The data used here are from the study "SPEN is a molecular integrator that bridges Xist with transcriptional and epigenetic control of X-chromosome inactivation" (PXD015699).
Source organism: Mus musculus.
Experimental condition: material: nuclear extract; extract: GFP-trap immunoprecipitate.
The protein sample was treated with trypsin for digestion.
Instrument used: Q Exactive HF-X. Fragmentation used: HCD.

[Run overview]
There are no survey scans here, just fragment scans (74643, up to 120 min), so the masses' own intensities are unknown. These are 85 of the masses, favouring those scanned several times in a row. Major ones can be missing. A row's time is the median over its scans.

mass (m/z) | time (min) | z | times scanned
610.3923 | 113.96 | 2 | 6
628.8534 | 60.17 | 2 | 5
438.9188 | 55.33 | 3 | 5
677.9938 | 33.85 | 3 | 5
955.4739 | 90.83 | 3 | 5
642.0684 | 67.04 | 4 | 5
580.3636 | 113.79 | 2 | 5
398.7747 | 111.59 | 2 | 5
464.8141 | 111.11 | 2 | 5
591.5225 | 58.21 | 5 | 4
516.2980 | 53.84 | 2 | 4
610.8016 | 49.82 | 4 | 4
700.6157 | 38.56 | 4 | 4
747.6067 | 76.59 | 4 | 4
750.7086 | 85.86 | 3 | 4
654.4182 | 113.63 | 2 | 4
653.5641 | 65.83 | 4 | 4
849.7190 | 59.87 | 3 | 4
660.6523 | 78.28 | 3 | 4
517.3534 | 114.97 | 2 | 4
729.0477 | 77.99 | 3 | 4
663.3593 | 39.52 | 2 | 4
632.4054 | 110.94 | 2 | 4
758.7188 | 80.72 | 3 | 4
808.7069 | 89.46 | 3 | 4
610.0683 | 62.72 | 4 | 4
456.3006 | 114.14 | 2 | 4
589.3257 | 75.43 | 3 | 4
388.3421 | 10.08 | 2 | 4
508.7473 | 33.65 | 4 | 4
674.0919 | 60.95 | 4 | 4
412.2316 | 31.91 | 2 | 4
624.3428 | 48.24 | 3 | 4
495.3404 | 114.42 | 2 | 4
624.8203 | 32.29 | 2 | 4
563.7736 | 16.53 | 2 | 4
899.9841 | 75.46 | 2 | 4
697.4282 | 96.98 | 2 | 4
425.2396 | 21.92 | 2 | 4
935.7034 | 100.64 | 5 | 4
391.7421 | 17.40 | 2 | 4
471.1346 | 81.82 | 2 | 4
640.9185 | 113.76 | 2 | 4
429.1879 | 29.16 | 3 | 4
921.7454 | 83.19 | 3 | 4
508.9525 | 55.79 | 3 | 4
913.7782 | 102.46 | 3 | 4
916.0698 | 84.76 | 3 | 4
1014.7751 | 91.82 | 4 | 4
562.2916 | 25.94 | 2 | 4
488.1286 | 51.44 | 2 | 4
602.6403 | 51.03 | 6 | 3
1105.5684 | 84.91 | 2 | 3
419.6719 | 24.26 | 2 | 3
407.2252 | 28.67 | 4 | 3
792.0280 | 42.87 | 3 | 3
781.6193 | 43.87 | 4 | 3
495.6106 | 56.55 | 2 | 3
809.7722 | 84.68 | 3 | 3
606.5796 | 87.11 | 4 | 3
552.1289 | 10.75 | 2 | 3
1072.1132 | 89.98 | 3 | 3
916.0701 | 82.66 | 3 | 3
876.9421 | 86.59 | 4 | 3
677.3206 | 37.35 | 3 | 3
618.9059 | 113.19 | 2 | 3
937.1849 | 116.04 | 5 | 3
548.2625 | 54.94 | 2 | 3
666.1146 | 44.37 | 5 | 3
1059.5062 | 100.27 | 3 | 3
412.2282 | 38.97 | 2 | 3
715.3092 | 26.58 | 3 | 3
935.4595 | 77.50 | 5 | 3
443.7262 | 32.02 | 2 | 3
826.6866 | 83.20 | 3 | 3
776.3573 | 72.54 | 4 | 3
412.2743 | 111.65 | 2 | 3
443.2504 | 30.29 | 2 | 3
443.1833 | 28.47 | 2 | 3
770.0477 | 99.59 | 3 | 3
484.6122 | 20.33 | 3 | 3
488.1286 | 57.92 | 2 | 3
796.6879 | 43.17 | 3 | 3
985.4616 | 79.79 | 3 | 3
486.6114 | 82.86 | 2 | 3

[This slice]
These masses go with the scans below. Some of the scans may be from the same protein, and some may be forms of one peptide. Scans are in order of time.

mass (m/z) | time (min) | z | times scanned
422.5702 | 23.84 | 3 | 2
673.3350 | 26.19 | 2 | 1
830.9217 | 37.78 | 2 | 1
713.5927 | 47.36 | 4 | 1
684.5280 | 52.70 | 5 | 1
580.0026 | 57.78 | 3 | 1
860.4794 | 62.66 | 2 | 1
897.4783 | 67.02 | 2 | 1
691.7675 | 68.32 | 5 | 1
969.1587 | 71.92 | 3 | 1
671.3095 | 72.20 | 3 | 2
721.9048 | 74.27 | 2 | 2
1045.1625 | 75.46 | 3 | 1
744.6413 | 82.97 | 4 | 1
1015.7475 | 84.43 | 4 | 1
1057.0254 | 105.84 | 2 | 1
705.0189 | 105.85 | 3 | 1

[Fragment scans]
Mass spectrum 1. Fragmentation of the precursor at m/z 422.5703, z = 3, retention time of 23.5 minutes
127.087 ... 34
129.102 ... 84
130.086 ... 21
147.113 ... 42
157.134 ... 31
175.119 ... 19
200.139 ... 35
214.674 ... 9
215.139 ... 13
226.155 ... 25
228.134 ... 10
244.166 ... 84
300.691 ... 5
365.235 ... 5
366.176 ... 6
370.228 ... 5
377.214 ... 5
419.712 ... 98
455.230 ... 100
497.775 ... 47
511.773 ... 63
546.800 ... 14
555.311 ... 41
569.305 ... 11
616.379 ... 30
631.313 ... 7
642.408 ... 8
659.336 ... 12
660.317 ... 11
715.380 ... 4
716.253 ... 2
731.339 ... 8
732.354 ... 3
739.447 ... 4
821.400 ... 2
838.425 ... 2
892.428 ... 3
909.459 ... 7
Proposed peptide: RRSPPEDAIPK [99%]
Protein: Regulator of chromosome condensation (Rcc1, Q8VE37)
Peak identities:
  129.10 y1-H2O
  130.09 y1-NH3
  147.11 y1
  226.16 y2-H2O
  244.17 y2
  419.71 b7++
  455.23 b8++
  511.77 b9++
  838.43 b7
  892.43 b8-NH3
  909.46 b8

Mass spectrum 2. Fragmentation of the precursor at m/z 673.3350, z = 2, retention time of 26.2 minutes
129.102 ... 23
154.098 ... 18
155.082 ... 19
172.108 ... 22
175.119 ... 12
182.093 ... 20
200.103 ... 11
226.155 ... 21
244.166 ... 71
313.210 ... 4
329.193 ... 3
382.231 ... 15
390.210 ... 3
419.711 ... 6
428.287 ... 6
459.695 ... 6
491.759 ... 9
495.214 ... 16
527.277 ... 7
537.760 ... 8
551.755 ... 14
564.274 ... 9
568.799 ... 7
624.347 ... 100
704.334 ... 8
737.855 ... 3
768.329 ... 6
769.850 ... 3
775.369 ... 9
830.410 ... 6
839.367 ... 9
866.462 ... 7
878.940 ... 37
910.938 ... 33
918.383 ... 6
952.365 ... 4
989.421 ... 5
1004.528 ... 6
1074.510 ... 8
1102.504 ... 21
Relative to scan 1, the neutral mass is about 79.97 Da heavier. Shared peaks include that scan's y2. Shifted by that mass, divided by the ion's charge: that scan's b7 to 918.38, b7++ to 459.70, b8 to 989.42, b8++ to 495.21, b9++ to 551.76.
Proposed peptide: RRS[Phospho]PPEDAIPK [99%]
Protein: Regulator of chromosome condensation (Rcc1, Q8VE37)
Peak identities:
  129.10 y1-H2O
  226.16 y2-H2O
  244.17 y2
  313.21 b2
  382.23 b3-H3PO4
  428.29 y4
  459.70 b7++
  495.21 b8++
  551.76 b9++
  624.35 parent-H3PO4++
  866.46 y8
  918.38 b7
  989.42 b8
  1004.53 b9-H3PO4
  1074.51 a9
  1102.50 b9

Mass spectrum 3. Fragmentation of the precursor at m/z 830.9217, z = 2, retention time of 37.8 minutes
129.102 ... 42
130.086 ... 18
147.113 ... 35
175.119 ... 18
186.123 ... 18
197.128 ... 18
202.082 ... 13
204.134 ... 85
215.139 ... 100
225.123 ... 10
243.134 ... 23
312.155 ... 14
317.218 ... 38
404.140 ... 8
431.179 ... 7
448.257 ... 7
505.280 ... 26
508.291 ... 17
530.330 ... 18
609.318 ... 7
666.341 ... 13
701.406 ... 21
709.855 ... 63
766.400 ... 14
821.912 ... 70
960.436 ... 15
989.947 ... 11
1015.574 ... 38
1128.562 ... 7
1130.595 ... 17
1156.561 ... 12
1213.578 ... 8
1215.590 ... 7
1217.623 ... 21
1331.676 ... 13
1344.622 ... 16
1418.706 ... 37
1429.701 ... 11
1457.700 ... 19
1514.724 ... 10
Proposed peptide: EISNSDGTRPVGMLGK [99%]
Protein: Pre-mRNA-splicing factor RBM22 (Rbm22, Q8BHS3)
Peak identities:
  129.10 y1-H2O
  130.09 y1-NH3
  147.11 y1
  186.12 y2-H2O
  197.13 int PV
  202.08 int SN
  204.13 y2
  215.14 a2
  225.12 b2-H2O
  243.13 b2
  312.16 b3-H2O
  317.22 y3
  404.14 int SNSD
  448.26 y4
  505.28 y5
  508.29 y10++
  609.32 y12++
  666.34 y13++
  701.41 y7
  709.86 y14++
  766.40 y15++
  821.91 parent-H2O++
  960.44 b9
  1015.57 y10
  1128.56 a11
  1130.60 y11
  1156.56 b11
  1213.58 b12
  1217.62 y12
  1331.68 y13
  1344.62 b13
  1418.71 y14
  1429.70 a14
  1457.70 b14
  1514.72 b15

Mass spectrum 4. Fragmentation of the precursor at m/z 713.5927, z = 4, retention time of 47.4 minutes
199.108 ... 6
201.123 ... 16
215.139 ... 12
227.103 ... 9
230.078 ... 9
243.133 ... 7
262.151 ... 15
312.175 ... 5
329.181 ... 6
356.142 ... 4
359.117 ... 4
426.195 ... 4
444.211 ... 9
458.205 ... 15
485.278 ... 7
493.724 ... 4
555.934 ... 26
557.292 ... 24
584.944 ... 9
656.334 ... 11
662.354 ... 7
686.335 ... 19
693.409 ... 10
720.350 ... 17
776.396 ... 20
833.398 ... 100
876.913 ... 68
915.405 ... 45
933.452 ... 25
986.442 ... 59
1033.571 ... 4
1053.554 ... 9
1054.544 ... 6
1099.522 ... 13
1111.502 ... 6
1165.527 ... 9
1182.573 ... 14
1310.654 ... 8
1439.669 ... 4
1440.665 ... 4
Proposed peptide: no peptide assigned

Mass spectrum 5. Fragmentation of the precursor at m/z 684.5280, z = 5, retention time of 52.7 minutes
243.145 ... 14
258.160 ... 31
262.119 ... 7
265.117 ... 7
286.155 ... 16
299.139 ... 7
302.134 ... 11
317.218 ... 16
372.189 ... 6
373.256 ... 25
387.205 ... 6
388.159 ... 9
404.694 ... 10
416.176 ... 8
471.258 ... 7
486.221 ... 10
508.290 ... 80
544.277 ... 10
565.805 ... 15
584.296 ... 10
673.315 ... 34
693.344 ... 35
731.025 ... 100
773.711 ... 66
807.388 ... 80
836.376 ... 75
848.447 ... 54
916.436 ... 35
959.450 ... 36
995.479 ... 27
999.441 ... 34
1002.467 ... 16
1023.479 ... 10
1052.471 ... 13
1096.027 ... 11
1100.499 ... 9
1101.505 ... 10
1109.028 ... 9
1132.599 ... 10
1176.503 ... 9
Proposed peptide: SDVNKEYYTQNMEREISNSDGTRPVGMLGK [90%]
Protein: Pre-mRNA-splicing factor RBM22 (Rbm22, Q8BHS3)
Peak identities:
  243.15 int NK
  265.12 int YT
  302.13 b3
  317.22 y3
  372.19 int NKE
  416.18 b4
  471.26 y9-NH3++
  508.29 y10++
  544.28 b5
  565.81 y11++
  673.32 b6
  731.03 y20+++
  773.71 y21+++
  807.39 y22+++
  836.38 b7
  999.44 b8
  1096.03 y20++
  1100.50 b9
  1101.51 b18++

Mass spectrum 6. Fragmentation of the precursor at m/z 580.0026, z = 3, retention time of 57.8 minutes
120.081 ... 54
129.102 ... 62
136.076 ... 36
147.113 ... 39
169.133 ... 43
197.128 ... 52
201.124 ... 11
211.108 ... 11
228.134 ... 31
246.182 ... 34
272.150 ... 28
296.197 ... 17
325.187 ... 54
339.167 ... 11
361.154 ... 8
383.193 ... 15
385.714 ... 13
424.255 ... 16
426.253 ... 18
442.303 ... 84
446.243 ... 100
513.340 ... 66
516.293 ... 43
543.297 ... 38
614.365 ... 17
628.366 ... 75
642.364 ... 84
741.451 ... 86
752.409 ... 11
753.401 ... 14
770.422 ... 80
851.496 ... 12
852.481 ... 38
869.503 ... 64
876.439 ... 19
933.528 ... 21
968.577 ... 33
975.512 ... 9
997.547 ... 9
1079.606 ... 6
Proposed peptide: KSMVPVQVQLDAPVVK [99%]
Protein: Regulator of chromosome condensation (Rcc1, Q8VE37)
Peak identities:
  129.10 y1-H2O
  147.11 y1
  169.13 int VP-CO
  197.13 int VP
  228.13 int VQ
  246.18 y2
  272.15 b5++
  296.20 int VPV
  325.19 int PVQ
  383.19 int DAPV
  385.71 b7++
  424.26 int VPVQ
  426.25 y8-H2O++
  442.30 y4
  446.24 b4
  513.34 y5
  543.30 b5
  614.37 a6
  628.37 y6
  642.36 b6
  741.45 y7
  752.41 b7-H2O
  753.40 b7-NH3
  770.42 b7
  869.50 parent++
  968.58 y9
  997.55 b9
  1079.61 y10-NH3

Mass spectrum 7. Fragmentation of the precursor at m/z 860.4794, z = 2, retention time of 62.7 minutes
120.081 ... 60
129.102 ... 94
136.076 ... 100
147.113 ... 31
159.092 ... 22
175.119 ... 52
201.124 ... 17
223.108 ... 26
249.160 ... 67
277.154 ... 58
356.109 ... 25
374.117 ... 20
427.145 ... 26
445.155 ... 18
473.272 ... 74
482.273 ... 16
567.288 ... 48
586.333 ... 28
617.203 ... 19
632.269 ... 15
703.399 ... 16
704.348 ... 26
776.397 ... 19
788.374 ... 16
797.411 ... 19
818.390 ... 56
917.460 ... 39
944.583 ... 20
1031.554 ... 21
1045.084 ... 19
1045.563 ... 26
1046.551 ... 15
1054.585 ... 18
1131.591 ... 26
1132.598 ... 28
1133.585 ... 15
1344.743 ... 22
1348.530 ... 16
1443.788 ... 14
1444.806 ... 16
Proposed peptide: IYVDDGLISLQVKEK [90%]
Protein: Pyruvate kinase PKM (Pkm, P52480)
Peak identities:
  129.10 y1-H2O
  136.08 immonium Y
  147.11 y1
  249.16 a2
  277.15 b2
  776.40 b7
  944.58 y8
  1344.74 y12
  1443.79 y13
  1444.81 b13

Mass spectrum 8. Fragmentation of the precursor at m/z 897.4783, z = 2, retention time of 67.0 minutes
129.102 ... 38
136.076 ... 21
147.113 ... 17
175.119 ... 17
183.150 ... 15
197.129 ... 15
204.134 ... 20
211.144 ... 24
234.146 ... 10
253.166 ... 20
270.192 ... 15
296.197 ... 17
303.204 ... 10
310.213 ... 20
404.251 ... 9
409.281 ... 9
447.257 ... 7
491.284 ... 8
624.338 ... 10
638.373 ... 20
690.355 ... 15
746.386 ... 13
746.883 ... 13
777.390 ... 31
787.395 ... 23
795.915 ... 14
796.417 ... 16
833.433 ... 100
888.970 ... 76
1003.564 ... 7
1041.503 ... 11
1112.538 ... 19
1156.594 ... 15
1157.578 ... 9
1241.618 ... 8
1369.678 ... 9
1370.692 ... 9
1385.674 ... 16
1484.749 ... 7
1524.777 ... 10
Proposed peptide: LPVVSSVACGASVGYAVSK [99%]
Protein: Regulator of chromosome condensation (Rcc1, Q8VE37)
Peak identities:
  129.10 y1-H2O
  136.08 immonium Y
  147.11 y1
  183.15 a2
  211.14 b2
  234.15 y2
  296.20 int PVV
  310.21 b3
  404.25 y4
  409.28 b4
  624.34 y6
  888.97 parent-NH3++
  1041.50 y11
  1112.54 y12
  1385.67 y15
  1484.75 y16

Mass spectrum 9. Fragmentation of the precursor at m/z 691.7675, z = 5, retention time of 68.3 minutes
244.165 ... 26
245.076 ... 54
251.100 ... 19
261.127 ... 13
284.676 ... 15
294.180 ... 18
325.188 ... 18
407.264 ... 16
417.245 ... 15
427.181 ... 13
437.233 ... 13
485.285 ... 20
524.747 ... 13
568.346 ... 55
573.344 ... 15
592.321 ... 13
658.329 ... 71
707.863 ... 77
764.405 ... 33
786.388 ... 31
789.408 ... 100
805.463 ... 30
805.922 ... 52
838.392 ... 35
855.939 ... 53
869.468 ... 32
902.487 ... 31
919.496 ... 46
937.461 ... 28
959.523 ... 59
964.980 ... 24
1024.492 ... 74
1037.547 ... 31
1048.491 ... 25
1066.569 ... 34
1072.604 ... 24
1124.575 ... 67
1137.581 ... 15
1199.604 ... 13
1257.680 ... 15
Proposed peptide: VSHRSHNTEPGLVLTLGQGDVGQLGLGESVLER [90%]
Protein: Regulator of chromosome condensation (Rcc1, Q8VE37)
Peak identities:
  417.25 y3
  524.75 b9++
  592.32 y11-NH3++
  658.33 b12++
  707.86 b13++
  764.41 b14++
  789.41 y7
  805.92 b15-H2O++
  902.49 y8
  959.52 y9
  1048.49 b9
  1072.60 y10
  1257.68 y12

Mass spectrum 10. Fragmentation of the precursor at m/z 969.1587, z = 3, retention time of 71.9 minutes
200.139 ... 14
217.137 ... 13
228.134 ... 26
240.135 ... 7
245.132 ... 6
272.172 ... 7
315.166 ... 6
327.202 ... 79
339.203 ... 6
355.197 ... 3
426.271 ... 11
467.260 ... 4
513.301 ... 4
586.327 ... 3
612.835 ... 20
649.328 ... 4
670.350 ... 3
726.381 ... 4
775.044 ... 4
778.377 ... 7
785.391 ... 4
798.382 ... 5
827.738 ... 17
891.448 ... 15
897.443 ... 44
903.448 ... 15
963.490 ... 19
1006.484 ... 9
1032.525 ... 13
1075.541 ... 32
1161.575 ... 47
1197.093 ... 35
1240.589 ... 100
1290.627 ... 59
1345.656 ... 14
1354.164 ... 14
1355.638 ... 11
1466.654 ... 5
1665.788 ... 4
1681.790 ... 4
Proposed peptide: VVQVSAGDSHTAALTEDGRVFLWGSFR [90%]
Protein: Regulator of chromosome condensation (Rcc1, Q8VE37)
Peak identities:
  200.14 int VQ-CO
  228.13 int VQ
  315.17 int QVS
  327.20 b3
  426.27 b4
  513.30 b5
  612.84 y10++
  670.35 y11++
  785.39 y13++
  963.49 y17++
  1075.54 y19++
  1161.58 y21++
  1197.09 y22++
  1240.59 y23++
  1345.66 y25-NH3++
  1354.16 y25++
  1681.79 b17

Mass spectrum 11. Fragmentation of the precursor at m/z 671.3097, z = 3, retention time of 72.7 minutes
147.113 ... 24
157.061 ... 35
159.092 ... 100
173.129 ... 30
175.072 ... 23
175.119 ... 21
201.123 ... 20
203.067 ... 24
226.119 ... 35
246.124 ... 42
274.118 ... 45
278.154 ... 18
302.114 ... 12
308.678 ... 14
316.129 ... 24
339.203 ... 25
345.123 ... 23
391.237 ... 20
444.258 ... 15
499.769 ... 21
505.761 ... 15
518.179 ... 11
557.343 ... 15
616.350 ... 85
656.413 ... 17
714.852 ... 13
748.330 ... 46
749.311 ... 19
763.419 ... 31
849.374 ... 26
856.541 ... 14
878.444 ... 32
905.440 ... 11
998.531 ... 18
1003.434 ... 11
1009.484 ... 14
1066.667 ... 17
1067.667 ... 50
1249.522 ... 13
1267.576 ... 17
Proposed peptide: SDWEVKEEMDFPQLMK [99%]
Protein: Eukaryotic translation initiation factor 3 subunit D (Eif3d, O70194)
Peak identities:
  147.11 y1
  159.09 immonium W
  175.07 a2
  203.07 b2
  226.12 int PQ
  274.12 int DW-CO
  278.15 y2
  302.11 int DW
  308.68 y5++
  316.13 int WE
  339.20 int PQL
  391.24 y3
  616.35 y5
  763.42 y6
  878.44 y7
  905.44 y14++
  1003.43 b8
  1009.48 y8
  1267.58 y10

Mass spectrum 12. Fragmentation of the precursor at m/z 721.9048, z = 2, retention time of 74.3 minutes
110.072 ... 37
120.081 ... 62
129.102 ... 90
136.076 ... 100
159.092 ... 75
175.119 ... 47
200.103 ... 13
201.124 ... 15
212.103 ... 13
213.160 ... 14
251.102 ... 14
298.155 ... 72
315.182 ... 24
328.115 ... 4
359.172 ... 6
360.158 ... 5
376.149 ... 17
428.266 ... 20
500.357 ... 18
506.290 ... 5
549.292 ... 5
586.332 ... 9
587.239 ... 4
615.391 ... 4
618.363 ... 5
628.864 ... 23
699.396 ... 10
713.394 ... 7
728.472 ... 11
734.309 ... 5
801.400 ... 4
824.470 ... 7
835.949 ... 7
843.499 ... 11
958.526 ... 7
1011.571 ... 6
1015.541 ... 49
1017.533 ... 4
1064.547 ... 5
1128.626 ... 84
Proposed peptide: WKLGDDIDLIVR [99%]
Protein: Eukaryotic translation initiation factor 3 subunit D (Eif3d, O70194)
Peak identities:
  159.09 immonium W
  175.12 y1
  213.16 int IV
  298.16 b2-NH3
  315.18 b2
  428.27 b3
  500.36 y4
  615.39 y5
  628.86 y11++
  713.39 parent-NH3++
  728.47 y6
  843.50 y7
  958.53 y8
  1015.54 y9
  1128.63 y10

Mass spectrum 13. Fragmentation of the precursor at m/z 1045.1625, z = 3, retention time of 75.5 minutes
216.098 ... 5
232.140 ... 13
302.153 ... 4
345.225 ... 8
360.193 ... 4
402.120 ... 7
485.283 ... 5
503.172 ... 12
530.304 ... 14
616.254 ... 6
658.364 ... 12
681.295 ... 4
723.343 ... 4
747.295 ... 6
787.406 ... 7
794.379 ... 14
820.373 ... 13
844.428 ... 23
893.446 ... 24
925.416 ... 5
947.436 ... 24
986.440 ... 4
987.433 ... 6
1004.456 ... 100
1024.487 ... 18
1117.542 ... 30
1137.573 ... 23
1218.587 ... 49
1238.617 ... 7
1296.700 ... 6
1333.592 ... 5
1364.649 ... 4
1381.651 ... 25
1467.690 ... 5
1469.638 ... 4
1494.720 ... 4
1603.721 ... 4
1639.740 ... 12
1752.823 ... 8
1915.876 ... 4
Proposed peptide: VASGNDHLVMLTNDGDLYTLGCGEQGQLGR [99%]
Protein: Regulator of chromosome condensation (Rcc1, Q8VE37)
Peak identities:
  216.10 int TN
  232.14 y2
  345.23 y3
  530.30 y5
  658.36 y6
  681.30 b7
  787.41 y7
  794.38 b8
  820.37 b16++
  844.43 y8
  893.45 b9
  947.44 y9
  986.44 y10-H2O
  987.43 y10-NH3
  1004.46 y10
  1024.49 b10
  1117.54 y11
  1137.57 b11
  1218.59 y12
  1238.62 b12
  1381.65 y13
  1467.69 b14
  1639.74 b16
  1752.82 b17
  1915.88 b18

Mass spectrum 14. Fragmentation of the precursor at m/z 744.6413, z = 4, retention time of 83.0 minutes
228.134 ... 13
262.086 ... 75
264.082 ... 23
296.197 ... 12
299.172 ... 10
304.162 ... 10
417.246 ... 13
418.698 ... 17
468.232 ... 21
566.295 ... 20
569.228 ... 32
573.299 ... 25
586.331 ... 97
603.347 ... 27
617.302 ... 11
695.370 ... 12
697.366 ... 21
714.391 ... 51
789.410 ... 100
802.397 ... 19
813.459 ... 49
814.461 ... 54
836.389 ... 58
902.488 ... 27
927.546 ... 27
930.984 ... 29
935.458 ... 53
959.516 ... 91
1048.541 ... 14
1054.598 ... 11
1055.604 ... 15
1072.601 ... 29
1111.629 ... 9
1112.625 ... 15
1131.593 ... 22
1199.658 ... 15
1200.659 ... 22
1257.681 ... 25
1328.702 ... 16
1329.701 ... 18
Compared with scan 9, the neutral mass is about 479.27 Da lighter. Shared peaks include that scan's y3, y7, y8, y9, y10 and y12. Moved by the same mass, divided by the ion's charge: that scan's b9 to 569.23 (b5 here), b12++ to 418.70 (b8++ here), b13++ to 468.23 (b9++ here).
Proposed peptide: SHNTEPGLVLTLGQGDVGQLGLGESVLER [90%]
Protein: Regulator of chromosome condensation (Rcc1, Q8VE37)
Peak identities:
  228.13 int GLG
  299.17 int LGQ
  304.16 y2
  417.25 y3
  418.70 b8++
  468.23 b9++
  566.30 b11-H2O++
  569.23 b5
  603.35 y5
  789.41 y7
  836.39 b8
  902.49 y8
  935.46 b9
  959.52 y9
  1048.54 b10
  1054.60 y10-H2O
  1072.60 y10
  1200.66 y11
  1257.68 y12

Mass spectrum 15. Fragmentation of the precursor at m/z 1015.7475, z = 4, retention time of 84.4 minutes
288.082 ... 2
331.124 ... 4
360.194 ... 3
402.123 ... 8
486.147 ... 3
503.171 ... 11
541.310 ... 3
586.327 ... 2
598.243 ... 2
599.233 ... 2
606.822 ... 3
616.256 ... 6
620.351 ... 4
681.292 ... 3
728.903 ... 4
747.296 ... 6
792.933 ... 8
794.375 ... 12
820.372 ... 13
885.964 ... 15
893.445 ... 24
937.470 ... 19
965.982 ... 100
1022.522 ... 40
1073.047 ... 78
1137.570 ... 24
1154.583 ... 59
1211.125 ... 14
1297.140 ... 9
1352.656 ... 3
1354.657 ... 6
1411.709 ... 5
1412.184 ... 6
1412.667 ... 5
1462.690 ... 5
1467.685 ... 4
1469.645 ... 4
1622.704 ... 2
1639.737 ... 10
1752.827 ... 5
Against scan 13, the neutral mass is about 926.50 Da heavier. Recurring here: that scan's b7, b8, b9, b11, b14, b16, b16++ and b17.
Proposed peptide: VASGNDHLVMLTNDGDLYTLGCGEQGQLGRVPELFANR [90%]
Protein: Regulator of chromosome condensation (Rcc1, Q8VE37)
Peak identities:
  288.08 int DGD
  331.12 int TND
  360.19 y3
  402.12 int NDGD
  620.35 y5
  681.29 b7
  728.90 y13++
  792.93 y14++
  794.38 b8
  820.37 b16++
  885.96 y16++
  893.45 b9
  937.47 y17++
  965.98 y18++
  1022.52 y19++
  1073.05 y20++
  1137.57 b11
  1154.58 y21++
  1211.13 y22++
  1297.14 y24++
  1352.66 b13
  1354.66 y25++
  1467.69 b14
  1622.70 b16-NH3
  1639.74 b16
  1752.83 b17

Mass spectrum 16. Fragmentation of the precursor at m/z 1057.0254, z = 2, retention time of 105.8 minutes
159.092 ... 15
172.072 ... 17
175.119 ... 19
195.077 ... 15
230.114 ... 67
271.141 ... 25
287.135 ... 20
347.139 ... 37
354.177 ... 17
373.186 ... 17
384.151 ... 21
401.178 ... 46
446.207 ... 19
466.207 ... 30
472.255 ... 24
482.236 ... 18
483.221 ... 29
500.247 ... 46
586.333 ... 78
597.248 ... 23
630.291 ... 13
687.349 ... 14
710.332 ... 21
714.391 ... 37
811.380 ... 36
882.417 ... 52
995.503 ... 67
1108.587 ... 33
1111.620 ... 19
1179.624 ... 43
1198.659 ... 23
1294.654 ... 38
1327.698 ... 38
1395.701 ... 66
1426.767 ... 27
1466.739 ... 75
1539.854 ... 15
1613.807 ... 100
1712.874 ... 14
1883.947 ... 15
Proposed peptide: TQGNVFATDAILATLMSCTR [99%]
Protein: Eukaryotic translation initiation factor 3 subunit D (Eif3d, O70194)
Peak identities:
  172.07 int GN
  175.12 y1
  230.11 b2
  271.14 int GNV
  287.14 b3
  373.19 a4
  384.15 b4-NH3
  401.18 b4
  466.21 y4
  472.26 a5
  482.24 b5-H2O
  483.22 b5-NH3
  500.25 b5
  597.25 y5
  630.29 b6-NH3
  710.33 y6
  811.38 y7
  882.42 y8
  995.50 y9
  1108.59 y10
  1179.62 y11
  1294.65 y12
  1395.70 y13
  1466.74 y14
  1613.81 y15
  1712.87 y16
  1883.95 y18

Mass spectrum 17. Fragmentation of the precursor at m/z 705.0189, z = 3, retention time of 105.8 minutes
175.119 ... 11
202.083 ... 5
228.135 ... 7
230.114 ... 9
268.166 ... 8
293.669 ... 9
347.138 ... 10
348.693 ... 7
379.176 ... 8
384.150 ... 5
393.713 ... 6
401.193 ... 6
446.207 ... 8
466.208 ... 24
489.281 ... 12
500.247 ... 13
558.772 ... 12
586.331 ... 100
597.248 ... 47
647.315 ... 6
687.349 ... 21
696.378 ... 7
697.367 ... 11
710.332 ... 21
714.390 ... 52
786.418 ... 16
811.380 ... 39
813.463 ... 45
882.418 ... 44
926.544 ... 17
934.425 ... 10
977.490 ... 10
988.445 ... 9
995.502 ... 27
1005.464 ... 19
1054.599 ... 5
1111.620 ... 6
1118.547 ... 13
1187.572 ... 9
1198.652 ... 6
The same neutral mass as scan 16, at another charge and at about the same time. Shared peaks include scan 16's b5, y1, y4, y5, y6, y7, y8 and y9.
Proposed peptide: TQGNVFATDAILATLMSCTR [99%]
Protein: Eukaryotic translation initiation factor 3 subunit D (Eif3d, O70194)
Peak identities:
  175.12 y1
  230.11 b2
  379.18 y3
  384.15 b4-NH3
  466.21 y4
  500.25 b5
  597.25 y5
  647.32 b6
  710.33 y6
  811.38 y7
  882.42 y8
  934.43 b9
  977.49 y9-H2O
  988.45 b10-NH3
  995.50 y9
  1005.46 b10
  1118.55 b11

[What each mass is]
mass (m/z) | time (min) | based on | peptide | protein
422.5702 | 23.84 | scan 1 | RRSPPEDAIPK | Rcc1
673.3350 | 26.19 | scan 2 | RRS[Phospho]PPEDAIPK | Rcc1
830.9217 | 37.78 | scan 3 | EISNSDGTRPVGMLGK | Rbm22
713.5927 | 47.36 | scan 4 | unlabelled | -
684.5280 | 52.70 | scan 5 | SDVNKEYYTQNMEREISNSDGTRPVGMLGK | Rbm22
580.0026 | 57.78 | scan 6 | KSMVPVQVQLDAPVVK | Rcc1
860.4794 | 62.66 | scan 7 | IYVDDGLISLQVKEK | Pkm
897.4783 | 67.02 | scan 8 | LPVVSSVACGASVGYAVSK | Rcc1
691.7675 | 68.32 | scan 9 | VSHRSHNTEPGLVLTLGQGDVGQLGLGESVLER | Rcc1
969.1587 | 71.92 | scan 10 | VVQVSAGDSHTAALTEDGRVFLWGSFR | Rcc1
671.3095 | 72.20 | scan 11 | SDWEVKEEMDFPQLMK | Eif3d
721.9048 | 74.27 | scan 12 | WKLGDDIDLIVR | Eif3d
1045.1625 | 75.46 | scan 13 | VASGNDHLVMLTNDGDLYTLGCGEQGQLGR | Rcc1
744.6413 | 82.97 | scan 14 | SHNTEPGLVLTLGQGDVGQLGLGESVLER | Rcc1
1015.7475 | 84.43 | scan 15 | VASGNDHLVMLTNDGDLYTLGCGEQGQLGRVPELFANR | Rcc1
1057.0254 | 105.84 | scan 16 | TQGNVFATDAILATLMSCTR | Eif3d
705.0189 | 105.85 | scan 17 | TQGNVFATDAILATLMSCTR | Eif3d

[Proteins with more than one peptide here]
- Scans 1, 2, 6, 8, 9, 10, 13, 14 and 15: 8 peptides of Regulator of chromosome condensation (Rcc1, Q8VE37). These scans cover residues 9-19, 25-57, 121-147, 161-214 and 344-362 of its 421 residues.
- Scans 3 and 5: 2 peptides of Pre-mRNA-splicing factor RBM22 (Rbm22, Q8BHS3). These scans cover residues 110-139 of its 420 residues.
- Scans 11, 12, 16 and 17: 3 peptides of Eukaryotic translation initiation factor 3 subunit D (Eif3d, O70194). These scans cover residues 166-181, 241-260 and 363-374 of its 548 residues.